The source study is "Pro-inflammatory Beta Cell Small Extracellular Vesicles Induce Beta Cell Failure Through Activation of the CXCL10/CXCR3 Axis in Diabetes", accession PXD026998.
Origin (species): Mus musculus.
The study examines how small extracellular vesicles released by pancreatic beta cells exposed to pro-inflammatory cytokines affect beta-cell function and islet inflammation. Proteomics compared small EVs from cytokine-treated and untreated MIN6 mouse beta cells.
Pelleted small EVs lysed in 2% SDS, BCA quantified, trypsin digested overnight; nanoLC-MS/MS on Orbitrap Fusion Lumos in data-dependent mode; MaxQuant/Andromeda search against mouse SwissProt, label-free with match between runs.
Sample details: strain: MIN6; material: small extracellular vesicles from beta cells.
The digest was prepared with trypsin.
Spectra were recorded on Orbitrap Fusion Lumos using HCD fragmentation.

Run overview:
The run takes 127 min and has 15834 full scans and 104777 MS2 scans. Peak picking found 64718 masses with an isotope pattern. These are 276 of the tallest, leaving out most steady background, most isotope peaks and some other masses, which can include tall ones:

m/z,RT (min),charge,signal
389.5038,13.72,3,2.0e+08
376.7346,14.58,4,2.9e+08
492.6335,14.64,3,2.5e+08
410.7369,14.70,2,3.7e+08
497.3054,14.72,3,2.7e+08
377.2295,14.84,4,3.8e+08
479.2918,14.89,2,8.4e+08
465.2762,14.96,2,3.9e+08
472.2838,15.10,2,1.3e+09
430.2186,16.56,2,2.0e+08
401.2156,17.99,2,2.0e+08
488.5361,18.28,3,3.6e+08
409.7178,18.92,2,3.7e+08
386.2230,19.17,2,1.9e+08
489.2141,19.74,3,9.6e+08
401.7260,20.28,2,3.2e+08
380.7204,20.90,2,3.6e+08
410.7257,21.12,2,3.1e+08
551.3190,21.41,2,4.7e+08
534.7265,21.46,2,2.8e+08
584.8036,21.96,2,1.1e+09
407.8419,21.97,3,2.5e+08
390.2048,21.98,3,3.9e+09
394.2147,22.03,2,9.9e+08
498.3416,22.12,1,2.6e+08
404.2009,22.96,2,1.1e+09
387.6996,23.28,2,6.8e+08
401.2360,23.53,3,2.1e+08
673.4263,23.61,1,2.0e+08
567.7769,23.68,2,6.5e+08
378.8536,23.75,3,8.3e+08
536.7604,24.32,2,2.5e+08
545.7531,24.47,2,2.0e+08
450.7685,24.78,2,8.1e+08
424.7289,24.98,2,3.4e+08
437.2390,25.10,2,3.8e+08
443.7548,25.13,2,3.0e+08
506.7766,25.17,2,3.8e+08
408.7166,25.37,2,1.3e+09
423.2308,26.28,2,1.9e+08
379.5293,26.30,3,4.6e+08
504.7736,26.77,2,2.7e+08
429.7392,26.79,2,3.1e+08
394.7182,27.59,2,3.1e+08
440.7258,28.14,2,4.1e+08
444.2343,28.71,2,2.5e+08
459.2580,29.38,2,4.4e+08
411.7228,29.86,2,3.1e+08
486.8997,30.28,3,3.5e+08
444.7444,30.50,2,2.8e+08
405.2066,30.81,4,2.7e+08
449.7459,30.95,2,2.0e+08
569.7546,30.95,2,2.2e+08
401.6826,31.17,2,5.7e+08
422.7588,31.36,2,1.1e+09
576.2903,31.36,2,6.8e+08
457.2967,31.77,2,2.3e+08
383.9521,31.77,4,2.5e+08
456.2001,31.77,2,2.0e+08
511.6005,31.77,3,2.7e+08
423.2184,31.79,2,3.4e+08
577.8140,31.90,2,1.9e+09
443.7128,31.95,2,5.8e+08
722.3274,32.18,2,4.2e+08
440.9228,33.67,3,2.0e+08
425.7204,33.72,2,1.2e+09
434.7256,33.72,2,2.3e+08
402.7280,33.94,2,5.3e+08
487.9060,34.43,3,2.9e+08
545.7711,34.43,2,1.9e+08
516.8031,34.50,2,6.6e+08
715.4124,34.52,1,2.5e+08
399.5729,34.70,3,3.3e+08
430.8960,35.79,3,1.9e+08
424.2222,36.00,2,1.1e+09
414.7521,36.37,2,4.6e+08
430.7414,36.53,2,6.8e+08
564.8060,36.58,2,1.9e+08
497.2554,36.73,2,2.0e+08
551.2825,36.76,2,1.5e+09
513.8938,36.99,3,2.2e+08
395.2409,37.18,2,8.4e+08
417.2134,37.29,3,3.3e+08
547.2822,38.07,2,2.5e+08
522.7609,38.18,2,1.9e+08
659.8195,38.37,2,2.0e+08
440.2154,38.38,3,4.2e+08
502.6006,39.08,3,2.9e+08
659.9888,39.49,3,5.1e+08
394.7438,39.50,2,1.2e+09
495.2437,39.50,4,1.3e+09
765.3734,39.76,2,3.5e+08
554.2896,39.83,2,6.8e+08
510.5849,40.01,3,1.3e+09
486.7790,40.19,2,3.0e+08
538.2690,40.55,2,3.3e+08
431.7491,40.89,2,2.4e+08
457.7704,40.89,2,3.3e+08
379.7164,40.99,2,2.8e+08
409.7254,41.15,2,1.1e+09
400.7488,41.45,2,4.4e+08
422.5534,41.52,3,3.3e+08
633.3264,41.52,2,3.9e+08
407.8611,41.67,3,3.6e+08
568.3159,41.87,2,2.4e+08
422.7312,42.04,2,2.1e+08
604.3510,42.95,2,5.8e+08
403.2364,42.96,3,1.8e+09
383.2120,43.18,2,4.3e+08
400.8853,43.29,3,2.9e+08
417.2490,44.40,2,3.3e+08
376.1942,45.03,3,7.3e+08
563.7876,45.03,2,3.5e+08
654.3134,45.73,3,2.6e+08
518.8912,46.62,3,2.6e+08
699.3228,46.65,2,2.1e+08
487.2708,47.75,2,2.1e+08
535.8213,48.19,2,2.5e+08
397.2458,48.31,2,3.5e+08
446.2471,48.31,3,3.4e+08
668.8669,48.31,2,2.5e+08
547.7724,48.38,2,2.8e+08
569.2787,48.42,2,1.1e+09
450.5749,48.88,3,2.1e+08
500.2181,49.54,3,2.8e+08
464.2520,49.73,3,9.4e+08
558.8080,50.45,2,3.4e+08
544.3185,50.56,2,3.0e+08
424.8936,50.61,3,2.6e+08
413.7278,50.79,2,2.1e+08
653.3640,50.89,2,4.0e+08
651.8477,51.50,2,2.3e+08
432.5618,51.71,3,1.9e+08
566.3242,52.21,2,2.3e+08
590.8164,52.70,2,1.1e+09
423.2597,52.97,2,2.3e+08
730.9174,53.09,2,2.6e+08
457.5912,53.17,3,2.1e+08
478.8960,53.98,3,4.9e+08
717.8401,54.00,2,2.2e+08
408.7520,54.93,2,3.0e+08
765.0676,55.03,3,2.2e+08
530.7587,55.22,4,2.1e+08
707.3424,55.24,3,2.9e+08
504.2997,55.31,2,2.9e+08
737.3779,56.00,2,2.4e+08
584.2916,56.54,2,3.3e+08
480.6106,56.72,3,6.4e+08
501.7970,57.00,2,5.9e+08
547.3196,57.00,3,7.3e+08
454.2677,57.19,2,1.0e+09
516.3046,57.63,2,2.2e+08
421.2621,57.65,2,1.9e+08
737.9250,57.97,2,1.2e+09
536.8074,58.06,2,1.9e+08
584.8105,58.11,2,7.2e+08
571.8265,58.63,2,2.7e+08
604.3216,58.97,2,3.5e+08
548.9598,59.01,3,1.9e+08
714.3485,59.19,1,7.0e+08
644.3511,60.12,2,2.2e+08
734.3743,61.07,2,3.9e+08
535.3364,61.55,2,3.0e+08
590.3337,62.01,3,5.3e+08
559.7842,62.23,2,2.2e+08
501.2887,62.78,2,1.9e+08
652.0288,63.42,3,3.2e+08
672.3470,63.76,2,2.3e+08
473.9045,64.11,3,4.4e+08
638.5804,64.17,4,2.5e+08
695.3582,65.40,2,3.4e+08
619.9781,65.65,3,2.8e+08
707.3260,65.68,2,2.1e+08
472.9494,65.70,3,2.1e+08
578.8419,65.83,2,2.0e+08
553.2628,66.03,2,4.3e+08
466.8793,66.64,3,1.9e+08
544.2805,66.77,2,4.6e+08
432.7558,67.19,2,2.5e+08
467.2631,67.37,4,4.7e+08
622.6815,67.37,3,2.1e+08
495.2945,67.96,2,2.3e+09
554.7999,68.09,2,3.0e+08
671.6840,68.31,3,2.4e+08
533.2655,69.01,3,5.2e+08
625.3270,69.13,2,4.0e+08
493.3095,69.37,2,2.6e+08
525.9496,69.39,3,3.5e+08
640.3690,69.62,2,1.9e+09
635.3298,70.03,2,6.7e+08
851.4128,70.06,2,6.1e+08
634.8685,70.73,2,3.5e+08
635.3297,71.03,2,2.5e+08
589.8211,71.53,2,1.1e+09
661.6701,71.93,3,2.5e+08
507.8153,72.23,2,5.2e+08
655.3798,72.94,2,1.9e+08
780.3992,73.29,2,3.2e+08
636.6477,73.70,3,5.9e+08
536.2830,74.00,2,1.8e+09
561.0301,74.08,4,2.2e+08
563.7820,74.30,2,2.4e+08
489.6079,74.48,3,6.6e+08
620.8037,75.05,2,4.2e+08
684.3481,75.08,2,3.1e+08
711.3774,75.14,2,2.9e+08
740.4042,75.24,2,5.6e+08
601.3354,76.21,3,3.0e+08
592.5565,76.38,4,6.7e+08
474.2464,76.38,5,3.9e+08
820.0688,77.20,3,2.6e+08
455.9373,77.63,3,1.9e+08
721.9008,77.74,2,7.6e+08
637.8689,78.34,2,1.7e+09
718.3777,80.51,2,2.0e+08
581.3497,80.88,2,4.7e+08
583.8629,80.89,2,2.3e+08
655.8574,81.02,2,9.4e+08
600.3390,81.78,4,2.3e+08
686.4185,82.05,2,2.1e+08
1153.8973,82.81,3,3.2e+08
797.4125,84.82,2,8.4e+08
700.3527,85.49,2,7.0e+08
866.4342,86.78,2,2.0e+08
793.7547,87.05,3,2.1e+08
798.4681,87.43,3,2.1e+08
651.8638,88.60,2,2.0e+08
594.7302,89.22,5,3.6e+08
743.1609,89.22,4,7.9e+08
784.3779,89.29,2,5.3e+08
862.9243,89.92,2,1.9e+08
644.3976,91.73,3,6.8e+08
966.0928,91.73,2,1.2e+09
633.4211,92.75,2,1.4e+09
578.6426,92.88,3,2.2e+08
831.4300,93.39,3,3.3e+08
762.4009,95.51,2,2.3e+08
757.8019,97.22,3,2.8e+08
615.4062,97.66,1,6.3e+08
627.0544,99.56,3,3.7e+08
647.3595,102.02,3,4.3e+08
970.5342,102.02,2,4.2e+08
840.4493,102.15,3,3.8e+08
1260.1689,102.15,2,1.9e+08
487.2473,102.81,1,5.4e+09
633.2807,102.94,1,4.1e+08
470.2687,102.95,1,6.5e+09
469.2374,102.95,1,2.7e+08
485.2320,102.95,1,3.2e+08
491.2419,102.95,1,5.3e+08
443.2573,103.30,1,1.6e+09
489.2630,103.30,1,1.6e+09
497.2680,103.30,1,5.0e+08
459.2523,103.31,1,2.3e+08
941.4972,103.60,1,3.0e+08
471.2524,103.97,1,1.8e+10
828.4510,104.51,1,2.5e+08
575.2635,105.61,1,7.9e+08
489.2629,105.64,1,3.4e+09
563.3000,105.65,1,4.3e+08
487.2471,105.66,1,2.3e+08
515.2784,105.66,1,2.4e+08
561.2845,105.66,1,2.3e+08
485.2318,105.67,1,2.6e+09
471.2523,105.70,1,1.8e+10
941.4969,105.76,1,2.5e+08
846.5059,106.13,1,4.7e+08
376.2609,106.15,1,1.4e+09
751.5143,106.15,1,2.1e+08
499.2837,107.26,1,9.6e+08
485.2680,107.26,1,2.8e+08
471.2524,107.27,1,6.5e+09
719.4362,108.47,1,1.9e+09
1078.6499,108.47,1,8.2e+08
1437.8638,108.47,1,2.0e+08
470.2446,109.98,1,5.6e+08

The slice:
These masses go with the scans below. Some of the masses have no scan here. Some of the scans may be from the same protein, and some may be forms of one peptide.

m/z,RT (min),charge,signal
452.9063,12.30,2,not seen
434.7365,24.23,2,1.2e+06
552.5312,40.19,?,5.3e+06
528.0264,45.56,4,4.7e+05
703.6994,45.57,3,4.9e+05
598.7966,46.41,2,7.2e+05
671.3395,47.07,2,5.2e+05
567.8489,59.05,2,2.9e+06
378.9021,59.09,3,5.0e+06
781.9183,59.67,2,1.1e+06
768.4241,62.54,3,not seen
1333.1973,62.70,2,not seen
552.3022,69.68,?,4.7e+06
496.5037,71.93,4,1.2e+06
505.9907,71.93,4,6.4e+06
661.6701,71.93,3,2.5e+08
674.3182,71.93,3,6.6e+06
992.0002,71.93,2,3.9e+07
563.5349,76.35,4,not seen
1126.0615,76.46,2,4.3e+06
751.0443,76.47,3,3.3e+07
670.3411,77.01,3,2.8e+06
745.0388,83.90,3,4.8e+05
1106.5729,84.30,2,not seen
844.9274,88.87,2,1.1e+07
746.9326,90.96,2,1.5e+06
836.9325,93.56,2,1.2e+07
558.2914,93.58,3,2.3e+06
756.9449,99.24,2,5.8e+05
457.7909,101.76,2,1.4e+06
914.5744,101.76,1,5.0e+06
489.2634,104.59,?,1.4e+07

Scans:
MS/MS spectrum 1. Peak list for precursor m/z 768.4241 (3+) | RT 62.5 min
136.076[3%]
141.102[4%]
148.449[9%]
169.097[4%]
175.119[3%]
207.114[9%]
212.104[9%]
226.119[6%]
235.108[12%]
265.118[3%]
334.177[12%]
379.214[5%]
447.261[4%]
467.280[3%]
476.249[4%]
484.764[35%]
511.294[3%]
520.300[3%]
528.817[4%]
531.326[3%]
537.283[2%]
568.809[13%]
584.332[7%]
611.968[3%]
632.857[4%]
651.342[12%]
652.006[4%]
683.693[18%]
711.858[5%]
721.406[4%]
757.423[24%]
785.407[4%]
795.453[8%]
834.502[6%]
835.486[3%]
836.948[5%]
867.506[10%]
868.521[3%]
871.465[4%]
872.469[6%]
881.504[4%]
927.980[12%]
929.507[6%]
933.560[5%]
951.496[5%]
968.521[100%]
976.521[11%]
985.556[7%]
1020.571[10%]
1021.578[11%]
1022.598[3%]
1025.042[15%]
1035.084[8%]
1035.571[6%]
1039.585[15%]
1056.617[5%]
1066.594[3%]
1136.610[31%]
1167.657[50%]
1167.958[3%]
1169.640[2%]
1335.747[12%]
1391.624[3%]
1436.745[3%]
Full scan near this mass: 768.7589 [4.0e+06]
First choice: AYVILAHVTAQPAPNPEDLKR
Assignment confidence: 99%
Peak annotations:
136.076 → Imm-Y
141.102 → int(PA-CO)
169.097 → int(PA)
175.119 → y1
207.114 → a2
212.104 → int(PN)
226.119 → int(QP)
235.108 → b2
334.177 → b3
379.214 → y6++
447.261 → b4
476.249 → y8-NH3++
484.764 → y8++
511.294 → b10-H2O++
520.300 → b10++
531.326 → y4
568.809 → y10++
584.332 → b11++
632.857 → b12++
757.423 → y6
836.948 → y15++
867.506 → b8
871.465 → y7
872.469 → y16++
951.496 → y8-NH3
968.521 → y8
985.556 → y18++
1021.578 → b10-H2O
1035.084 → y19++
1039.585 → b10
1136.610 → y10
1167.657 → b11
1335.747 → b13
1436.745 → y13

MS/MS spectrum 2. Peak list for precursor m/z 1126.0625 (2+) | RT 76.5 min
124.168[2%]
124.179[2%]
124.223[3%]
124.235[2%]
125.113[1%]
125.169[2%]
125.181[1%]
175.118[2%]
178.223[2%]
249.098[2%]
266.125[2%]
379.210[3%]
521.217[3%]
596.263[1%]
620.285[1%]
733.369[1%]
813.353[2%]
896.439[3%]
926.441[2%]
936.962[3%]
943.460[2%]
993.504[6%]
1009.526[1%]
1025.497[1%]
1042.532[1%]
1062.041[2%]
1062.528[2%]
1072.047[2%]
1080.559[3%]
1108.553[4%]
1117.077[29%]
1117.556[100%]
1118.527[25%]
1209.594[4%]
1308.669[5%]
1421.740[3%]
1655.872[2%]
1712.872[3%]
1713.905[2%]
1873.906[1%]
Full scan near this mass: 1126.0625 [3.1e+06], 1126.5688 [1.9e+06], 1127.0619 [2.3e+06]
First choice: QHLC(+57.02)GPHLVEALYLVC(+57.02)GER
Assignment confidence: 99%
Protein: Insulin-1 (Ins1, P01325)
Peak annotations:
175.118 → y1
249.098 → b2-NH3
266.125 → b2
379.210 → b3
521.217 → y4
596.263 → b5
620.285 → y5
733.369 → y6
813.353 → b7-NH3
896.439 → y7
926.441 → b8-NH3
936.962 → y16++
943.460 → b8
993.504 → y17++
1009.526 → y8
1025.497 → b9-NH3
1042.532 → b9
1062.041 → y18++
1062.528 → y9-H2O
1080.559 → y9
1117.556 → prec-NH3++
1209.594 → y10
1308.669 → y11
1421.740 → y12
1655.872 → y14
1712.872 → y15
1713.905 → b15-NH3
1873.906 → b16-NH3

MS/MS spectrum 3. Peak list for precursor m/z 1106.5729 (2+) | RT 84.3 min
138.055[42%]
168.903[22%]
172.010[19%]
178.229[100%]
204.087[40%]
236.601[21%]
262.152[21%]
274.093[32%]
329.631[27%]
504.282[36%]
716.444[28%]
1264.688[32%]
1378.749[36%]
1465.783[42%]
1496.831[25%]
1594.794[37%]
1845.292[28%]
First choice: LATFNAESNGSYLQLVEISR
Assignment confidence: 90%
Peak annotations:
262.152 → y2
504.282 → y4
716.444 → y6
1264.688 → y11
1378.749 → y12
1465.783 → y13
1594.794 → y14

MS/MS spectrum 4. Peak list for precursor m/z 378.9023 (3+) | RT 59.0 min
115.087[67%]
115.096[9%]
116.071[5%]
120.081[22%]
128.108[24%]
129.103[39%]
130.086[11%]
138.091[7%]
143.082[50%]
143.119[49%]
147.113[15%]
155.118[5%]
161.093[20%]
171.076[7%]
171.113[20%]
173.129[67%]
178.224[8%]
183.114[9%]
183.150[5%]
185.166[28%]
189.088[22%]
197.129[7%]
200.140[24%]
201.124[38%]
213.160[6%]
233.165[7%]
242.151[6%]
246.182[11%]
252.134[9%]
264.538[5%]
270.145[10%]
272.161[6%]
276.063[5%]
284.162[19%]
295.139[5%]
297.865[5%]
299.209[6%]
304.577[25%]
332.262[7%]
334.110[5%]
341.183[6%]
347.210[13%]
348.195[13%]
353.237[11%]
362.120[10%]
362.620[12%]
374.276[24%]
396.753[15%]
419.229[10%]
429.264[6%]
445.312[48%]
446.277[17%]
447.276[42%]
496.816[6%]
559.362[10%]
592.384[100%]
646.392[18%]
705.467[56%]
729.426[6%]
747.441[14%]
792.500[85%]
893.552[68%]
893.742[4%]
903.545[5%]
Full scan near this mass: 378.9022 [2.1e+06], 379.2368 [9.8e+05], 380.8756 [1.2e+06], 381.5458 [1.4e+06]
First choice: AAVTSLFAKVK
Assignment confidence: 99%
Peak annotations:
115.087 → a2
120.081 → Imm-F
129.103 → y1-H2O
130.086 → y1-NH3
143.082 → b2
143.119 → int(AV-CO)
147.113 → y1
161.093 → int(TS-CO)
171.076 → int(TS-H2O)
171.113 → int(AV)
173.129 → int(VT-CO)
183.114 → int(VT-H2O)
189.088 → int(TS)
200.140 → int(AK)
201.124 → int(VT)
242.151 → b3
246.182 → y2
272.161 → int(AVT)
299.209 → int(AKV)
347.210 → int(FAK)
348.195 → int(SLF)
353.237 → y6++
374.276 → y3
396.753 → y7++
419.229 → int(SLFA)
445.312 → y4
446.277 → int(FAKV)
447.276 → y8++
496.816 → y9++
592.384 → y5
705.467 → y6
792.500 → y7
893.552 → y8

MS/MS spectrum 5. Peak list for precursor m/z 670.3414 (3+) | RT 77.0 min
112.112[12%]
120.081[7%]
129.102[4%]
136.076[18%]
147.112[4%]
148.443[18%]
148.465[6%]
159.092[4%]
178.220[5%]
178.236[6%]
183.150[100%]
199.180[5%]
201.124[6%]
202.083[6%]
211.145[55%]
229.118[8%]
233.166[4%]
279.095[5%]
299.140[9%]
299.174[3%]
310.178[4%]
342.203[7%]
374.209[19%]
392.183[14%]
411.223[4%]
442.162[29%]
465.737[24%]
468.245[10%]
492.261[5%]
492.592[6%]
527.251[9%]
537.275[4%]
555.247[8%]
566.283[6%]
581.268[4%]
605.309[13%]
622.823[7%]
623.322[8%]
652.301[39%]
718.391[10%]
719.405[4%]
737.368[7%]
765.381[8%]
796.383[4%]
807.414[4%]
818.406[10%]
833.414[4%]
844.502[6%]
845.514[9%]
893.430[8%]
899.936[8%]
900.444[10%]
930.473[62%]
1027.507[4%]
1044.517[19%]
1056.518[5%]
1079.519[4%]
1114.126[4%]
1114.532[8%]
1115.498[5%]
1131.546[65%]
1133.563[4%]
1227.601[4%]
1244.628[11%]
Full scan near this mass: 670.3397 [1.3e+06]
First choice: (+26.02)-ALYYDLISNPDIHGTYK
Assignment confidence: 90%
Peak annotations:
129.102 → y1-H2O
136.076 → Imm-Y
147.112 → y1
183.150 → a2
201.124 → int(IS)
202.083 → int(SN)
211.145 → b2
229.118 → int(DL)
310.178 → y2
342.203 → int(DLI)
374.209 → b3
392.183 → int(YDL)
411.223 → y3
442.162 → int(YYD)
465.737 → y8++
468.245 → y4
537.275 → b4
555.247 → int(LYYD)
566.283 → y10++
605.309 → y5
622.823 → y11++
623.322 → y11++ iso1
652.301 → b5
718.391 → y6
765.381 → b6
818.406 → y14++
833.414 → y7
899.936 → y15++
900.444 → y15++ iso1
930.473 → y8
1044.517 → y9
1114.532 → y10-NH3
1131.546 → y10
1227.601 → y11-NH3
1244.628 → y11

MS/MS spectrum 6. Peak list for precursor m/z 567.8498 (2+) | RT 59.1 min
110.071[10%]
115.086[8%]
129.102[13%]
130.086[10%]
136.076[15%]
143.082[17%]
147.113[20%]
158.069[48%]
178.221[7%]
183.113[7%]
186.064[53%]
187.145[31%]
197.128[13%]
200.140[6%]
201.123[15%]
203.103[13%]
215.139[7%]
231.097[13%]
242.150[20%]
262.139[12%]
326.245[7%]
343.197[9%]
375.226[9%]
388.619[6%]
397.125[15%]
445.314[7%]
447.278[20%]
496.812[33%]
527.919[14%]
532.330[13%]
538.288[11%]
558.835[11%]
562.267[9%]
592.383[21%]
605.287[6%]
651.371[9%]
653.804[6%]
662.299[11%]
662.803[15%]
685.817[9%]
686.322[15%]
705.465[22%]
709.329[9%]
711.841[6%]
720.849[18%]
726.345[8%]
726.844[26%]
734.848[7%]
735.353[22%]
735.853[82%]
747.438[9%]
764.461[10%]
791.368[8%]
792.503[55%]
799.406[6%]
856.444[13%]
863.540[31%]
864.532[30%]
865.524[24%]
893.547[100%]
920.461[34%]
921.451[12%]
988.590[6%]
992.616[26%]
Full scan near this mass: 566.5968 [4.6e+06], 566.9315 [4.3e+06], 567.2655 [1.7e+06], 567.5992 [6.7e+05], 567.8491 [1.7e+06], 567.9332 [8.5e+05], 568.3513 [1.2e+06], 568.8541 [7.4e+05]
The same neutral mass as scan 4, in a different charge state and at about the same time. The peaks in common include scan 4's y1, y4, y5, y6, y7, y8, y8++ and y9++.
First choice: AAVTSLFAKVK
Assignment confidence: 99%
Peak annotations:
115.086 → a2
129.102 → y1-H2O
130.086 → y1-NH3
143.082 → b2
147.113 → y1
242.150 → b3
343.197 → b4
445.314 → y4
447.278 → y8++
496.812 → y9++
532.330 → y10++
592.383 → y5
705.465 → y6
792.503 → y7
893.547 → y8
988.590 → b10
992.616 → y9

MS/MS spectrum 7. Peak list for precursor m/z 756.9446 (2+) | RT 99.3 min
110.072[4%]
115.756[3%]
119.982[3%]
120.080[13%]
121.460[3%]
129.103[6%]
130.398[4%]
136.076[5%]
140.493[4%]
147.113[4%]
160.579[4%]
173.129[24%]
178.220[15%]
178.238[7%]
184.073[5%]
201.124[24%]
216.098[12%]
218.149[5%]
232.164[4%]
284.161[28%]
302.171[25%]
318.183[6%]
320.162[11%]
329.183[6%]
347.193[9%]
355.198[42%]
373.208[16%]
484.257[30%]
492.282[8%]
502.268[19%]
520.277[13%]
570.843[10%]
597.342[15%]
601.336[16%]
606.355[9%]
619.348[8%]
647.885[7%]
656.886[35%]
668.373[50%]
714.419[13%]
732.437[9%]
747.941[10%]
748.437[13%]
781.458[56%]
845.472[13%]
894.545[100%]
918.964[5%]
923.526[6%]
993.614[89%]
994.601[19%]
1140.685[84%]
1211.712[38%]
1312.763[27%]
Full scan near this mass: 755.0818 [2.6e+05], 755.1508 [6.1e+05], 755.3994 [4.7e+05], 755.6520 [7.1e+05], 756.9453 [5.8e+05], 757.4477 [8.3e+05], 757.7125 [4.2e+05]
First choice: SLTAFVLIALHEAK
Assignment confidence: 99%
Peak annotations:
110.072 → Imm-H
120.080 → Imm-F
129.103 → y1-H2O
147.113 → y1
173.129 → a2
201.124 → b2
218.149 → y2
284.161 → b3-H2O
302.171 → b3
318.183 → int(AFV)
320.162 → int(TAF)
329.183 → y3-H2O
347.193 → y3
355.198 → b4-H2O
373.208 → b4
484.257 → y4
492.282 → a5
502.268 → b5-H2O
520.277 → b5
570.843 → y10++
597.342 → y5
601.336 → b6-H2O
606.355 → y11++
619.348 → b6
647.885 → y12-H2O++
656.886 → y12++
668.373 → y6
714.419 → b7-H2O
732.437 → b7
747.941 → prec-H2O++
748.437 → prec-NH3++
781.458 → y7
894.545 → y8
993.614 → y9
1140.685 → y10
1211.712 → y11
1312.763 → y12

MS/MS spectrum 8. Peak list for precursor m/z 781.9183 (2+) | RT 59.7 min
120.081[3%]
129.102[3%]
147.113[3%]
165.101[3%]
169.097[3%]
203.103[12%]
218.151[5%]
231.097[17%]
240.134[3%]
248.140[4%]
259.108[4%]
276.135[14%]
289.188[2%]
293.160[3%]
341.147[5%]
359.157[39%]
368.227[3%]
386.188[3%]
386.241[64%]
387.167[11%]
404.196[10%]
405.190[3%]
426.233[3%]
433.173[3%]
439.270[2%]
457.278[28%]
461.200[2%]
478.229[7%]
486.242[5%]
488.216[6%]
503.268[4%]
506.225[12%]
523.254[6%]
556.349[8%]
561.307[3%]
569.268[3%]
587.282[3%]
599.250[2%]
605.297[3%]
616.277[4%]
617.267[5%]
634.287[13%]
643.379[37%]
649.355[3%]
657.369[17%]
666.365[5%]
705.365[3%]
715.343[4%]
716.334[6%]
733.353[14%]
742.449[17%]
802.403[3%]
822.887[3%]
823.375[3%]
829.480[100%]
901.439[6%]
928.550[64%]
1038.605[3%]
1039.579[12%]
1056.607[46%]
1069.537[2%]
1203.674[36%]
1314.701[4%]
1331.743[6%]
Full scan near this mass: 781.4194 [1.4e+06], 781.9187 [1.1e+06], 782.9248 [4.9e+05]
First choice: unidentified
Part of the spectrum fits: TEQFQVSVSVAPAAK, 2+, precursor 781.42. Ions: y1 147.113, y2 218.151, b2 231.097, y3 289.188, b3 359.157, y4 386.241, y5 457.278, b4 506.225, y6 556.349, b5 634.287, y7 643.379, b6 733.353, y8 742.449, y9 829.480, y10 928.550, y11 1056.607, y12 1203.674

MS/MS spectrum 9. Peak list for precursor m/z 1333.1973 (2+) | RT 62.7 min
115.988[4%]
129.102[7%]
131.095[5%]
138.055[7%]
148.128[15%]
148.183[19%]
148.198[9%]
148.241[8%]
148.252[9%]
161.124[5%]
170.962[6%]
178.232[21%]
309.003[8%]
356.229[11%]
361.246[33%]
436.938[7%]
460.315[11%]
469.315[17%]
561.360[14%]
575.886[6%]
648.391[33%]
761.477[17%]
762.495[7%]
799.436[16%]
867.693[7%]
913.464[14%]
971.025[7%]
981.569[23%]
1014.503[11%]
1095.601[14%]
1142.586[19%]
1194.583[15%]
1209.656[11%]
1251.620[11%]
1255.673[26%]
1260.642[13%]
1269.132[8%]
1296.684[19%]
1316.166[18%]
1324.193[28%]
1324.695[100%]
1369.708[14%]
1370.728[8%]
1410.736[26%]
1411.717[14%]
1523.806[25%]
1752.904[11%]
First choice: KQVLSNENTQLNSNNGYLSTVTIK
Assignment confidence: 99%
Peak annotations:
129.102 → y1-H2O
356.229 → b3
361.246 → y3
460.315 → y4
469.315 → b4
561.360 → y5
648.391 → y6
761.477 → y7
799.436 → b7
913.464 → b8
981.569 → y9
1014.503 → b9
1095.601 → y10
1142.586 → b10
1194.583 → b22-H2O++
1209.656 → y11
1251.620 → b23-NH3++
1255.673 → b11
1260.642 → y23-NH3++
1269.132 → y23++
1296.684 → y12
1324.193 → prec-H2O++
1324.695 → prec-NH3++
1369.708 → b12
1410.736 → y13
1523.806 → y14
1752.904 → y16

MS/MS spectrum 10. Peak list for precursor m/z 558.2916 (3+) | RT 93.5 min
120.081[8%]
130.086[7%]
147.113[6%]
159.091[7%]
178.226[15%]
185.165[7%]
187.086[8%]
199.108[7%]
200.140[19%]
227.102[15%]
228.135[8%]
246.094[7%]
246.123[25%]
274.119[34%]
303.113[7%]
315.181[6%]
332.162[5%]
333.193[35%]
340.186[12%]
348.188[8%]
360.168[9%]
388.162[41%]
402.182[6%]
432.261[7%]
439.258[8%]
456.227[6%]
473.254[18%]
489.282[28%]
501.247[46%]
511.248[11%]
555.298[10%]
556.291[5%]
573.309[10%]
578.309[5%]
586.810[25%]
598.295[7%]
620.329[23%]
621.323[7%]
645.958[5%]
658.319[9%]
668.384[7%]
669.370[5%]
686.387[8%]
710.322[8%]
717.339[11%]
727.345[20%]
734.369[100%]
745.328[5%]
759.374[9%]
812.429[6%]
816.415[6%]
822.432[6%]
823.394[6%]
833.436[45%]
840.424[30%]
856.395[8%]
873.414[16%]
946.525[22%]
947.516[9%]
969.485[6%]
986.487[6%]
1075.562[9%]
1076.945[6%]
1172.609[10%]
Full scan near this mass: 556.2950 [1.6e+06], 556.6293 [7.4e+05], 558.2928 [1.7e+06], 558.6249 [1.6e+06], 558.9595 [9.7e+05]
First choice: SWNIPELVNMGVWK
Assignment confidence: 99%
Peak annotations:
130.086 → y1-NH3
147.113 → y1
159.091 → Imm-W
199.108 → int(PE-CO)
200.140 → int(NI-CO)
227.102 → int(PE)
228.135 → int(NI)
246.123 → a2
274.119 → b2
303.113 → int(NMG)
315.181 → y2-H2O
333.193 → y2
340.186 → int(IPE)
360.168 → a3
388.162 → b3
402.182 → int(VNMG)
432.261 → y3
439.258 → int(PELV)
473.254 → a4
489.282 → y4
501.247 → b4
586.810 → y10++
598.295 → b5
620.329 → y5
710.322 → b6-NH3
717.339 → y6-NH3
727.345 → b6
734.369 → y6
812.429 → a7
816.415 → y7-NH3
823.394 → b7-NH3
833.436 → y7
840.424 → b7
946.525 → y8
1075.562 → y9
1172.609 → y10

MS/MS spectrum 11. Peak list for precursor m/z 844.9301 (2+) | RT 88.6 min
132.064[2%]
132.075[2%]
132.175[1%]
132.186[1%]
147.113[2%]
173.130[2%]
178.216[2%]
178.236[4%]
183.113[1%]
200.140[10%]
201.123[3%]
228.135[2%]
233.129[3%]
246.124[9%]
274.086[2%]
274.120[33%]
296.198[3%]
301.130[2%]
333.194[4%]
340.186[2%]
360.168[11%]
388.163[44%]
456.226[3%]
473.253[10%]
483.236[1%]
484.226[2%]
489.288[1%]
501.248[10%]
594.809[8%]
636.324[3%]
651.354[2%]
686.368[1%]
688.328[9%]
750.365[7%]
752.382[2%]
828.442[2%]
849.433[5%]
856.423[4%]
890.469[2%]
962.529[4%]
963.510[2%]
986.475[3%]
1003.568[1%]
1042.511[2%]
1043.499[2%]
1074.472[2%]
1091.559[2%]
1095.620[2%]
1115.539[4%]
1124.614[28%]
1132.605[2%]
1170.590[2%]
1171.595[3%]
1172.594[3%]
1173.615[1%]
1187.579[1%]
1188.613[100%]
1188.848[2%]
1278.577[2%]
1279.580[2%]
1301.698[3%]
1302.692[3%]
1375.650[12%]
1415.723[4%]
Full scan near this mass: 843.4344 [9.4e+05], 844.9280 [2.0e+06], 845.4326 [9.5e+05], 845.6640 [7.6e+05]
Compared with scan 10, the neutral mass is about 15.99 Da heavier. The peaks in common include that scan's b2, b3, b4, y1, y2 and y4. Shifted by that mass: that scan's y5 to 636.324, y6 to 750.365, y7 to 849.433, y9 to 1091.559, y10 to 1188.613.
First choice: SWNIPELVNM(+15.99)GVWK
Assignment confidence: 99%
Peak annotations:
147.113 → y1
200.140 → int(NI-CO)
228.135 → int(NI)
246.124 → a2
274.120 → b2
301.130 → int(WN)
333.194 → y2
340.186 → int(IPE)
360.168 → a3
388.163 → b3
473.253 → y8-NH3++
483.236 → b4-H2O
484.226 → b4-NH3
489.288 → y4
501.248 → b4
594.809 → y10++
636.324 → y5
651.354 → y11++
686.368 → y6-CH4SO
750.365 → y6
849.433 → y7
1091.559 → y9
1124.614 → y10-CH4SO
1170.590 → y10-H2O
1171.595 → y10-NH3
1172.594 → y10-NH3 iso1
1188.613 → y10
1301.698 → y11
1302.692 → y11 iso1

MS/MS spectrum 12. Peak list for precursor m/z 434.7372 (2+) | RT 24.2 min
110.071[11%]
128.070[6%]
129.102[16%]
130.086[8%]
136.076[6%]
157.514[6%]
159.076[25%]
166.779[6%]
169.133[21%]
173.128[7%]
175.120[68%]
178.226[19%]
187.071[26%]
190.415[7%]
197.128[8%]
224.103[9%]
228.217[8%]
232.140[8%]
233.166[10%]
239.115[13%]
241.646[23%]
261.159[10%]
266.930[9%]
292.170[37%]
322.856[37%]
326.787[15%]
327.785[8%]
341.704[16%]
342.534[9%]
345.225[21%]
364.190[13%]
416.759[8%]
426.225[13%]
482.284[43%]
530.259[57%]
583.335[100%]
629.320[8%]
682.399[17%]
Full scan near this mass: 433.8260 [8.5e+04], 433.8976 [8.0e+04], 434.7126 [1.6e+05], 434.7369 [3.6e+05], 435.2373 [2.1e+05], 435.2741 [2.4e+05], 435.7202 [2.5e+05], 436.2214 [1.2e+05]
First choice: DAVTHIGR
Assignment confidence: 99%
Protein: Eukaryotic translation initiation factor 4E (Eif4e, P63073)
Peak annotations:
110.071 → Imm-H
159.076 → a2
175.120 → y1
187.071 → b2
232.140 → y2
239.115 → int(TH)
241.646 → y4++
292.170 → y5++
341.704 → y6++
345.225 → y3
426.225 → prec-NH3++
482.284 → y4
583.335 → y5
682.399 → y6

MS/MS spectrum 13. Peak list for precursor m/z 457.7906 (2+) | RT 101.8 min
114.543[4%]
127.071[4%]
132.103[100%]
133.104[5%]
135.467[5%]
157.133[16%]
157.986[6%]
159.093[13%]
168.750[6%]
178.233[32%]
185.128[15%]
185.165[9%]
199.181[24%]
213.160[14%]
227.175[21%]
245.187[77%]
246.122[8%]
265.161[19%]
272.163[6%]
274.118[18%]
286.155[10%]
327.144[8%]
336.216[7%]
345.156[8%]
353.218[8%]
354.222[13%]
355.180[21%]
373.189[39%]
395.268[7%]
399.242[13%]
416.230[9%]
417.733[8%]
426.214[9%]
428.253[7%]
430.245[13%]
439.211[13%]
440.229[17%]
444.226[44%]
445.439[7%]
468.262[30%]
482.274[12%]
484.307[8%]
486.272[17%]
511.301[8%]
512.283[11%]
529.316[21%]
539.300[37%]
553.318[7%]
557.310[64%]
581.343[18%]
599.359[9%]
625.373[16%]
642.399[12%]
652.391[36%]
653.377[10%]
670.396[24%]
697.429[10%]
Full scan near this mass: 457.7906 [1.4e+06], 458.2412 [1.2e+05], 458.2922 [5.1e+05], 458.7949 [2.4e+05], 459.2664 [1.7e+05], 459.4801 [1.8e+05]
First choice: (+26.02)-TGKMILLL
Assignment confidence: 90%
Peak annotations:
132.103 → y1
133.104 → y1 iso1
227.175 → y2-H2O
245.187 → y2
416.230 → a4
426.214 → b4-H2O
430.245 → int(GKMI)
444.226 → b4
529.316 → a5
539.300 → b5-H2O
557.310 → b5
642.399 → a6
652.391 → b6-H2O
653.377 → b6-NH3
670.396 → b6

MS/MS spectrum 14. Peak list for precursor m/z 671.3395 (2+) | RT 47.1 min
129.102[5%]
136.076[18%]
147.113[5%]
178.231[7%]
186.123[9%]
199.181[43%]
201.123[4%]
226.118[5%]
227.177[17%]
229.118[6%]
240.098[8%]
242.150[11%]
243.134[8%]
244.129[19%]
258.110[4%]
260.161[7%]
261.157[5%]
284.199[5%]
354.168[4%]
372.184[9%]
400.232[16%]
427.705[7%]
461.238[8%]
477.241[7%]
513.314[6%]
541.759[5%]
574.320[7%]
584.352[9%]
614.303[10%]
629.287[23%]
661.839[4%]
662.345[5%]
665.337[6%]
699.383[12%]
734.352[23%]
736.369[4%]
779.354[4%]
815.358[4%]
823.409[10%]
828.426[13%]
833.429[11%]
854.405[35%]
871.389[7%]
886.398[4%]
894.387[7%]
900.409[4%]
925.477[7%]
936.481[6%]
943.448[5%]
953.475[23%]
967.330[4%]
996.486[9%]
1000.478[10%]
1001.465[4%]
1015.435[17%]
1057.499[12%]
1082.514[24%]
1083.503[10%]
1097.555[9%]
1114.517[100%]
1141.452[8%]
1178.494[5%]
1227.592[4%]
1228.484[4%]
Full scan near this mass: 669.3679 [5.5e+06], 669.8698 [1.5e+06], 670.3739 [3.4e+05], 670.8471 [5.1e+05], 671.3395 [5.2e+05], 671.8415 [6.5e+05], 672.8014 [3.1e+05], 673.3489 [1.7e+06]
First choice: REVEDPQVEQL
Assignment confidence: 98%
Protein: Insulin-1 (Ins1, P01325)
Peak annotations:
242.150 → y2-H2O
243.134 → y2-NH3
260.161 → y2
427.705 → b7++
477.241 → b8++
541.759 → b9++
629.287 → b5
854.405 → b7
925.477 → a8
953.475 → b8
1082.514 → b9

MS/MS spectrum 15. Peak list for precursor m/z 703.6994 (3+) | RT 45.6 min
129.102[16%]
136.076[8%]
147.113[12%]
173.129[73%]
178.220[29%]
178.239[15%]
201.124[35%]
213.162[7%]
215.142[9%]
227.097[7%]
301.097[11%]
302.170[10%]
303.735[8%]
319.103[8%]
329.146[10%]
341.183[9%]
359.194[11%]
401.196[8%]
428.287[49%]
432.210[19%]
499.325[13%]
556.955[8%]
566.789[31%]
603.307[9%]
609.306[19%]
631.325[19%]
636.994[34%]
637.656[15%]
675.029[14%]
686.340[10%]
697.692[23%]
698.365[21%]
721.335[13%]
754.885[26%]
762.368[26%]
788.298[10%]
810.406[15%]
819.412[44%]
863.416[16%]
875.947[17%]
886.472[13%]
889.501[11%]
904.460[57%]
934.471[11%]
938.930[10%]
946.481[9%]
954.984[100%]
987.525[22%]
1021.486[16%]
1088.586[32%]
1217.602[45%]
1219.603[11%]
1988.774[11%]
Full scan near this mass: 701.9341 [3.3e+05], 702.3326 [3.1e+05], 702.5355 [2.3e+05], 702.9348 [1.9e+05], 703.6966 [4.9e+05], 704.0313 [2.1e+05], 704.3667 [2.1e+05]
First choice: SLTGIEYKPVSATGAEDKDK
Assignment confidence: 99%
Protein: Bifunctional glutamate/proline--tRNA ligase (Eprs1, Q8CGC7)
Peak annotations:
129.102 → y1-H2O
136.076 → Imm-Y
147.113 → y1
173.129 → a2
201.124 → b2
215.142 → int(LT)
302.170 → b3
341.183 → b4-H2O
359.194 → b4
432.210 → y8++
603.307 → y17+++
609.306 → y12++
636.994 → y18+++
697.692 → prec-H2O+++
754.885 → y14++
762.368 → y7
810.406 → y15-H2O++
819.412 → y15++
863.416 → y8
875.947 → y16++
904.460 → y17++
946.481 → y18-NH3++
954.984 → y18++
1021.486 → y10
1217.602 → y12

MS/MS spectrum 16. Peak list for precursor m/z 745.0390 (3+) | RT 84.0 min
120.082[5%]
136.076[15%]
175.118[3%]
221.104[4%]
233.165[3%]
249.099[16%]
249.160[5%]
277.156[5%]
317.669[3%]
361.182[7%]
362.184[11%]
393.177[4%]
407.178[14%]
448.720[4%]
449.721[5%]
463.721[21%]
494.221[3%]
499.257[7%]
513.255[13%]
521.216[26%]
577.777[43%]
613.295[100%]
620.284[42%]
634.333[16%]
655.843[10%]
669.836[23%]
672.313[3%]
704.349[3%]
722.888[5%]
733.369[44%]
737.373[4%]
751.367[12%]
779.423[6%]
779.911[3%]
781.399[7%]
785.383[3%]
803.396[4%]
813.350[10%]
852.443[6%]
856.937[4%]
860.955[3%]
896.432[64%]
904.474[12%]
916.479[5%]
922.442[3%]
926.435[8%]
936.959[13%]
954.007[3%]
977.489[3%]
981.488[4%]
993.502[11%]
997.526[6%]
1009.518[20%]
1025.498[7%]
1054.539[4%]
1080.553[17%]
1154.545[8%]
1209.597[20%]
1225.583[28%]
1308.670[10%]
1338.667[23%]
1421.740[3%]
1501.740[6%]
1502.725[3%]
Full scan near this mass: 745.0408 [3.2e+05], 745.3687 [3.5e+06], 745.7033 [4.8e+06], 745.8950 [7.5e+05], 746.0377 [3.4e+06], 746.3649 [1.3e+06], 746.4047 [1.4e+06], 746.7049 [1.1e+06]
First choice: no peptide assigned

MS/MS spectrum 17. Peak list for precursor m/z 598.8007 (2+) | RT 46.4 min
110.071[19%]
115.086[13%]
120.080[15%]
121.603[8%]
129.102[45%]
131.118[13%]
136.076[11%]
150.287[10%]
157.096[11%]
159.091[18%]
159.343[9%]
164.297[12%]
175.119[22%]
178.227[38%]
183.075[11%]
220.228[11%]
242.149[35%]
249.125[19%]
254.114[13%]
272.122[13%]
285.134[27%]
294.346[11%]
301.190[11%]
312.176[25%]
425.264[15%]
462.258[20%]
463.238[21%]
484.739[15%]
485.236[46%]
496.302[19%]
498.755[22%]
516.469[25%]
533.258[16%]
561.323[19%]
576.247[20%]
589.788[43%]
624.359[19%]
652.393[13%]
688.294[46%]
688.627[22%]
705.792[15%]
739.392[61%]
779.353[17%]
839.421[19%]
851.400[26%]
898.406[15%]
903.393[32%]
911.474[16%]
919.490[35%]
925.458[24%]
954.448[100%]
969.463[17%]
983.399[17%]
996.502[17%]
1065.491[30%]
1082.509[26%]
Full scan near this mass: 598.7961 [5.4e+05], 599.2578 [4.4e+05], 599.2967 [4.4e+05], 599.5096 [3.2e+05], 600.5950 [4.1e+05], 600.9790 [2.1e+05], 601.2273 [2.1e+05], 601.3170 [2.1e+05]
First choice: EAAWDQALHR
Assignment confidence: 90%
Protein: von Willebrand factor A domain-containing protein 5B2 (Vwa5b2, Q3UR50)
Peak annotations:
110.071 → Imm-H
159.091 → Imm-W
175.119 → y1
183.075 → b2-H2O
254.114 → b3-H2O
272.122 → b3
312.176 → y2
425.264 → y3
463.238 → y7++
496.302 → y4
498.755 → y8++
589.788 → prec-H2O++
624.359 → y5
739.392 → y6
925.458 → y7
996.502 → y8

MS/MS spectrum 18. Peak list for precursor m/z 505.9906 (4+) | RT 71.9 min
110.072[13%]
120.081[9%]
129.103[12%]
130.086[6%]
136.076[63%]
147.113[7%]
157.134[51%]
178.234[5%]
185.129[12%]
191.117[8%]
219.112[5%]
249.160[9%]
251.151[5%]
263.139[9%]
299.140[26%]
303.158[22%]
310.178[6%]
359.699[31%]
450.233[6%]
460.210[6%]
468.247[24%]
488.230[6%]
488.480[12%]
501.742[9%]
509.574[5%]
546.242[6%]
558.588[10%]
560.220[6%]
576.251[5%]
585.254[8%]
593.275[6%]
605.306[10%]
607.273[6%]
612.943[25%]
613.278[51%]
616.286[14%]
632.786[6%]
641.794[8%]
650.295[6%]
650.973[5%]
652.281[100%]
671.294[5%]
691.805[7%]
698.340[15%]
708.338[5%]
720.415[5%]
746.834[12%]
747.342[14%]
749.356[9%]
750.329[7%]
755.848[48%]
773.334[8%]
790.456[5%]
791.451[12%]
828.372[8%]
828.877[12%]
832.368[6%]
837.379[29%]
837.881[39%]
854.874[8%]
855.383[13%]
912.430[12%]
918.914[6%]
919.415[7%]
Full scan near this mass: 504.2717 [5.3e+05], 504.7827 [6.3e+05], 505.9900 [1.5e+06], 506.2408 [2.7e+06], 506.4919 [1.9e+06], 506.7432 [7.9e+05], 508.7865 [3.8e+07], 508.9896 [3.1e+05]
Relative to scan 5, the neutral mass is about 11.93 Da heavier. Recurring here: scan 5's y1, y2, y4 and y5.
First choice: ALYYDLISNPDIHGTYK with a calcium ion in place of two protons (+37.947 Da) (unlocalised)
Assignment confidence: 90%
Peak annotations:
110.072 → Imm-H
129.103 → y1-H2O
130.086 → y1-NH3
136.076 → Imm-Y
147.113 → y1
157.134 → a2
185.129 → b2
251.151 → int(IH)
303.158 → y5++
310.178 → y2
359.699 → y6++
450.233 → y4-H2O
468.247 → y4
488.230 → y16++++
488.480 → y16++++ iso1
558.588 → y14+++
576.251 → y10-H2O++
585.254 → y10++
605.306 → y5
612.943 → y15+++
613.278 → y15+++ iso1
632.786 → y11-H2O++
641.794 → y11++
698.340 → y12++
746.834 → y13-H2O++
747.342 → y13-NH3++
755.848 → y13++
828.372 → y14-H2O++
828.877 → y14-NH3++
837.379 → y14++
837.881 → y14++ iso1
918.914 → y15++
919.415 → y15++ iso1

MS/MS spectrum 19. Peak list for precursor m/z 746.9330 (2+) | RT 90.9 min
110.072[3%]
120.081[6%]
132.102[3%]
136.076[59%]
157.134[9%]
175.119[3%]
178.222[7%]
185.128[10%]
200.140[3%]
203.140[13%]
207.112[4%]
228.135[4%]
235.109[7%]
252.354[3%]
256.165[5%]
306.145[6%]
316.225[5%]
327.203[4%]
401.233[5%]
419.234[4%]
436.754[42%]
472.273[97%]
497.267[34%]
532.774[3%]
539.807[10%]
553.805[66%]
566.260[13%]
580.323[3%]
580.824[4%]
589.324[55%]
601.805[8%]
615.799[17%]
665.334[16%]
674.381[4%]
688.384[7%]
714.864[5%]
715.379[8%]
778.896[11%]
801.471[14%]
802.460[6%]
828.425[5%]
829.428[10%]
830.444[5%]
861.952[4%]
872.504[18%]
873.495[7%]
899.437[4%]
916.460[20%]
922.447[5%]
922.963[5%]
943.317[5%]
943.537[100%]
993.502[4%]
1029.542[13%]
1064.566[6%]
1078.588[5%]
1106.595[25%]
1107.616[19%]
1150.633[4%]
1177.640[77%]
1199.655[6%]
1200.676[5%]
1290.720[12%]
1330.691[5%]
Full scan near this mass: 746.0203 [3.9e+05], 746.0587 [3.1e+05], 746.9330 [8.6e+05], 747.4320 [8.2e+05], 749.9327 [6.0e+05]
First choice: RPYTVAIAAYALAL
Assignment confidence: 99%
Peak annotations:
132.102 → y1
136.076 → Imm-Y
185.128 → y2-H2O
203.140 → y2
207.112 → int(AY-CO)
235.109 → int(AY)
256.165 → int(AIA)
306.145 → int(AAY)
316.225 → y3
327.203 → int(AIAA)
401.233 → b7++
436.754 → b8++
472.273 → b9++
553.805 → b10++
580.323 → b11-H2O++
580.824 → b11-H2O++ iso1
589.324 → b11++
688.384 → b6
801.471 → b7
872.504 → b8
943.537 → b9
1106.595 → b10
1177.640 → b11
1290.720 → b12

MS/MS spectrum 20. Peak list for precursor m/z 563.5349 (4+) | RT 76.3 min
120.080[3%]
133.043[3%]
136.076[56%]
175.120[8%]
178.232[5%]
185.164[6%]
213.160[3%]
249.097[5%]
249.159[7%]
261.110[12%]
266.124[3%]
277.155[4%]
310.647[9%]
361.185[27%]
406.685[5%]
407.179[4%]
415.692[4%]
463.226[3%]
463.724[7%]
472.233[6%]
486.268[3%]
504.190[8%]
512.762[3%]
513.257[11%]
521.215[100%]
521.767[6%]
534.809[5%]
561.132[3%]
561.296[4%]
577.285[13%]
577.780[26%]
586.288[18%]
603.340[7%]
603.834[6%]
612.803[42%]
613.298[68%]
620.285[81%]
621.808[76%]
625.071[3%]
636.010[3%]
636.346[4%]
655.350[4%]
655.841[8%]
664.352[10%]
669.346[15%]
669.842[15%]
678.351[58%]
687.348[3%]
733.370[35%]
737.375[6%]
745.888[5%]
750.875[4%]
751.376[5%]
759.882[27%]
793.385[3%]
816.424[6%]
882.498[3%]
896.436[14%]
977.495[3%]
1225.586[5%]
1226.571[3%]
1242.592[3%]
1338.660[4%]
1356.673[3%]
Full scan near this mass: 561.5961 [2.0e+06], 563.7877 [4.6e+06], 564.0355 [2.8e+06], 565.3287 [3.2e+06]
The same neutral mass as scan 2, in a different charge state and at about the same time. Recurring here: scan 2's b2, y1, y4, y5, y6 and y7.
First choice: QHLC(+57.02)GPHLVEALYLVC(+57.02)GER
Assignment confidence: 99%
Protein: Insulin-1 (Ins1, P01325)
Peak annotations:
133.043 → Imm-C(cam)
136.076 → Imm-Y
175.120 → y1
185.164 → int(LV-CO)
213.160 → int(LV)
249.097 → b2-NH3
249.159 → int(LY-CO)
261.110 → y4++
266.124 → b2
277.155 → int(LY)
310.647 → y5++
361.185 → y3
406.685 → b7-H2O++
407.179 → b7-NH3++
415.692 → b7++
463.226 → b8-H2O++
463.724 → b8-NH3++
472.233 → b8++
504.190 → y4-NH3
512.762 → b9-H2O++
513.257 → b9-NH3++
521.215 → y4
521.767 → b9++
577.285 → b10-H2O++
577.780 → b10-NH3++
586.288 → b10++
612.803 → b11-H2O++
613.298 → b11-NH3++
620.285 → y5
621.808 → b11++
669.346 → b12-H2O++
669.842 → b12-NH3++
678.351 → b12++
733.370 → y6
750.875 → b13-H2O++
751.376 → b13-NH3++
759.882 → b13++
816.424 → b14++
896.436 → y7
1225.586 → b11-NH3
1338.660 → b12-NH3

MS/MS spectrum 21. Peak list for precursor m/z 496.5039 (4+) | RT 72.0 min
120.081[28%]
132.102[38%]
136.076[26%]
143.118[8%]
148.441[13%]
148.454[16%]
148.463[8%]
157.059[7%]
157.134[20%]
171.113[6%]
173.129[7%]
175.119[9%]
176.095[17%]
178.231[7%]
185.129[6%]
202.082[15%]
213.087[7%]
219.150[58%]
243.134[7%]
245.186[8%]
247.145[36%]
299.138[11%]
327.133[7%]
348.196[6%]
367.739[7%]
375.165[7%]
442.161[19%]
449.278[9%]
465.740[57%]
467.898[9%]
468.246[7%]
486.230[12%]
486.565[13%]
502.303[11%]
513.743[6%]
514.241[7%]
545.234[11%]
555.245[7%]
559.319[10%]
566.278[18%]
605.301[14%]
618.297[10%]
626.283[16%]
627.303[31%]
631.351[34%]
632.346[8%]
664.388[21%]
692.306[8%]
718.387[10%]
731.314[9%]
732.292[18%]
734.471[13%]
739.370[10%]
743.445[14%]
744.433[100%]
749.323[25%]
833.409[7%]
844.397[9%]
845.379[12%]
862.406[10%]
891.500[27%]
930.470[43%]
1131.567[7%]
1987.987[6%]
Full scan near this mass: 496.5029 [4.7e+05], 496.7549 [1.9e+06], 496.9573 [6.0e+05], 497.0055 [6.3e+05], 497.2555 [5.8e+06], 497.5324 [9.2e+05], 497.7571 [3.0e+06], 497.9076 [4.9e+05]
Against scan 5, the neutral mass is about 26.02 Da lighter. The peaks in common include that scan's y4, y5, y6, y7, y8, y8++ and y10++. Shifted by that mass: scan 5's b2 to 185.129, b3 to 348.196, b5 to 626.283, b6 to 739.370.
First choice: ALYYDLISNPDIHGTYK
Assignment confidence: 99%
Peak annotations:
136.076 → Imm-Y
157.134 → a2
185.129 → b2
348.196 → b3
442.161 → int(YYD)
465.740 → y8++
468.246 → y4
514.241 → y9-NH3++
555.245 → int(LYYD)
566.278 → y10++
605.301 → y5
626.283 → b5
718.387 → y6
739.370 → b6
833.409 → y7
930.470 → y8

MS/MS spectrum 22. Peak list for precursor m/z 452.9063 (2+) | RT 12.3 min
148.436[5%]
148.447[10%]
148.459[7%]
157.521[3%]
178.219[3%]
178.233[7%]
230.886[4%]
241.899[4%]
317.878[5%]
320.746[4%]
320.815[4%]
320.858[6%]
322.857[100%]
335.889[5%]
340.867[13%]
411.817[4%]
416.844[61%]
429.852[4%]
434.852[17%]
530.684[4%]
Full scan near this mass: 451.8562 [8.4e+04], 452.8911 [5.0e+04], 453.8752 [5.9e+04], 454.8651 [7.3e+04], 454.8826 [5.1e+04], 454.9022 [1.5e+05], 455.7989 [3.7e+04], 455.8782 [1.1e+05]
First choice: no peptide assigned

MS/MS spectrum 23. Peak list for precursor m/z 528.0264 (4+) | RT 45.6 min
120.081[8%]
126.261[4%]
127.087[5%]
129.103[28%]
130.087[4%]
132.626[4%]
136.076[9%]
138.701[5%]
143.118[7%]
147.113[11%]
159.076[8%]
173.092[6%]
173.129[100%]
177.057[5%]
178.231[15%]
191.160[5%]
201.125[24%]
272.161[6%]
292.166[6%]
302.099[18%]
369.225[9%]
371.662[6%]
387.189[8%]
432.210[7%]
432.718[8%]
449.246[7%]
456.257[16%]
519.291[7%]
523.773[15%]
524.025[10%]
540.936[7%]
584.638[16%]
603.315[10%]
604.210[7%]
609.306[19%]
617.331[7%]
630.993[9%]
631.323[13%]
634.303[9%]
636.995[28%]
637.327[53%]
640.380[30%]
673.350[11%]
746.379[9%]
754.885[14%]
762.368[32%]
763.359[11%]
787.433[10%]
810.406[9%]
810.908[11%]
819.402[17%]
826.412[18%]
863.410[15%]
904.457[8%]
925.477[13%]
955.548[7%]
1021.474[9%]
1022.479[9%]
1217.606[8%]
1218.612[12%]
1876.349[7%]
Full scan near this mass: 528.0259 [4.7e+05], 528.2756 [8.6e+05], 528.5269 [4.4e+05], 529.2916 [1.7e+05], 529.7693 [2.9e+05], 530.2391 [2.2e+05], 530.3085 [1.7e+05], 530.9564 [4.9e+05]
Same neutral mass as scan 15, in a different charge state and at about the same time. Recurring here: that scan's y10, y12, y12++, y14++, y15++, y17++, y17+++ and y18+++.
First choice: SLTGIEYKPVSATGAEDKDK
Assignment confidence: 99%
Protein: Bifunctional glutamate/proline--tRNA ligase (Eprs1, Q8CGC7)
Peak annotations:
129.103 → y1-H2O
130.087 → y1-NH3
136.076 → Imm-Y
147.113 → y1
159.076 → int(TG)
173.092 → int(AT)
173.129 → a2
201.125 → b2
272.161 → int(LTG)
292.166 → int(YK)
432.210 → y8++
523.773 → prec-NH3++++
524.025 → prec-NH3++++ iso1
603.315 → y17+++
609.306 → y12++
634.303 → y5
636.995 → y18+++
637.327 → y18+++ iso1
673.350 → y13++
746.379 → b7-H2O
754.885 → y14++
762.368 → y7
810.406 → y15-H2O++
810.908 → y15-H2O++ iso1
819.402 → y15++
863.410 → y8
904.457 → y17++
1021.474 → y10
1022.479 → y10 iso1
1217.606 → y12
1218.612 → y12 iso1
Further peaks fit a co-eluting peptide: ADDILASPPR, 2+, precursor 527.78. Ions: b3 302.099, y3 369.225, y4 456.257, y6 640.380

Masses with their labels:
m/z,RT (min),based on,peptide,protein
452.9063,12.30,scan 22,not assigned,-
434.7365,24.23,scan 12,DAVTHIGR,Eif4e
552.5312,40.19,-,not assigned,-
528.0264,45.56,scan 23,SLTGIEYKPVSATGAEDKDK,Eprs1
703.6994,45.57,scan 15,SLTGIEYKPVSATGAEDKDK,Eprs1
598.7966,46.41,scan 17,EAAWDQALHR,Vwa5b2
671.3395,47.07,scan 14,REVEDPQVEQL,Ins1
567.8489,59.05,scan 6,AAVTSLFAKVK,-
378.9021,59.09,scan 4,AAVTSLFAKVK,-
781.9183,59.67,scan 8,not assigned,-
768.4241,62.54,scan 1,AYVILAHVTAQPAPNPEDLKR,-
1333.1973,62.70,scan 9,KQVLSNENTQLNSNNGYLSTVTIK,-
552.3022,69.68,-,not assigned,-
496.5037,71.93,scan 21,ALYYDLISNPDIHGTYK,-
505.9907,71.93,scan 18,ALYYDLISNPDIHGTYK with a calcium ion in place of two protons (+37.947 Da) (unlocalised),-
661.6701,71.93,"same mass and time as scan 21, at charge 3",ALYYDLISNPDIHGTYK,-
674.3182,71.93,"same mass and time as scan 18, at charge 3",ALYYDLISNPDIHGTYK with a calcium ion in place of two protons (+37.947 Da) (unlocalised),-
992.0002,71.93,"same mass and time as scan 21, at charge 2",ALYYDLISNPDIHGTYK,-
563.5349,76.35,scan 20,QHLC(+57.02)GPHLVEALYLVC(+57.02)GER,Ins1
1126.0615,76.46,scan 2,QHLC(+57.02)GPHLVEALYLVC(+57.02)GER,Ins1
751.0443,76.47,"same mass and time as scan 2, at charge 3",QHLC(+57.02)GPHLVEALYLVC(+57.02)GER,Ins1
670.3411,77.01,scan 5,(+26.02)-ALYYDLISNPDIHGTYK,-
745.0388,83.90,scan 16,not assigned,-
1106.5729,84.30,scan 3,LATFNAESNGSYLQLVEISR,-
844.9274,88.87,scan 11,SWNIPELVNM(+15.99)GVWK,-
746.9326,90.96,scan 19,RPYTVAIAAYALAL,-
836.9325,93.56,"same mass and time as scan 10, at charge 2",SWNIPELVNMGVWK,-
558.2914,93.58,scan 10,SWNIPELVNMGVWK,-
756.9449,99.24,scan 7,SLTAFVLIALHEAK,-
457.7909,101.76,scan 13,(+26.02)-TGKMILLL,-
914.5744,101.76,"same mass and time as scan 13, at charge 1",(+26.02)-TGKMILLL,-
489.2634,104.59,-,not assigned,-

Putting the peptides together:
- Scans 2, 14 and 20: 2 peptides of Insulin-1 (Ins1, P01325). These scans cover residues 28-46 and 56-66 of its 108 residues.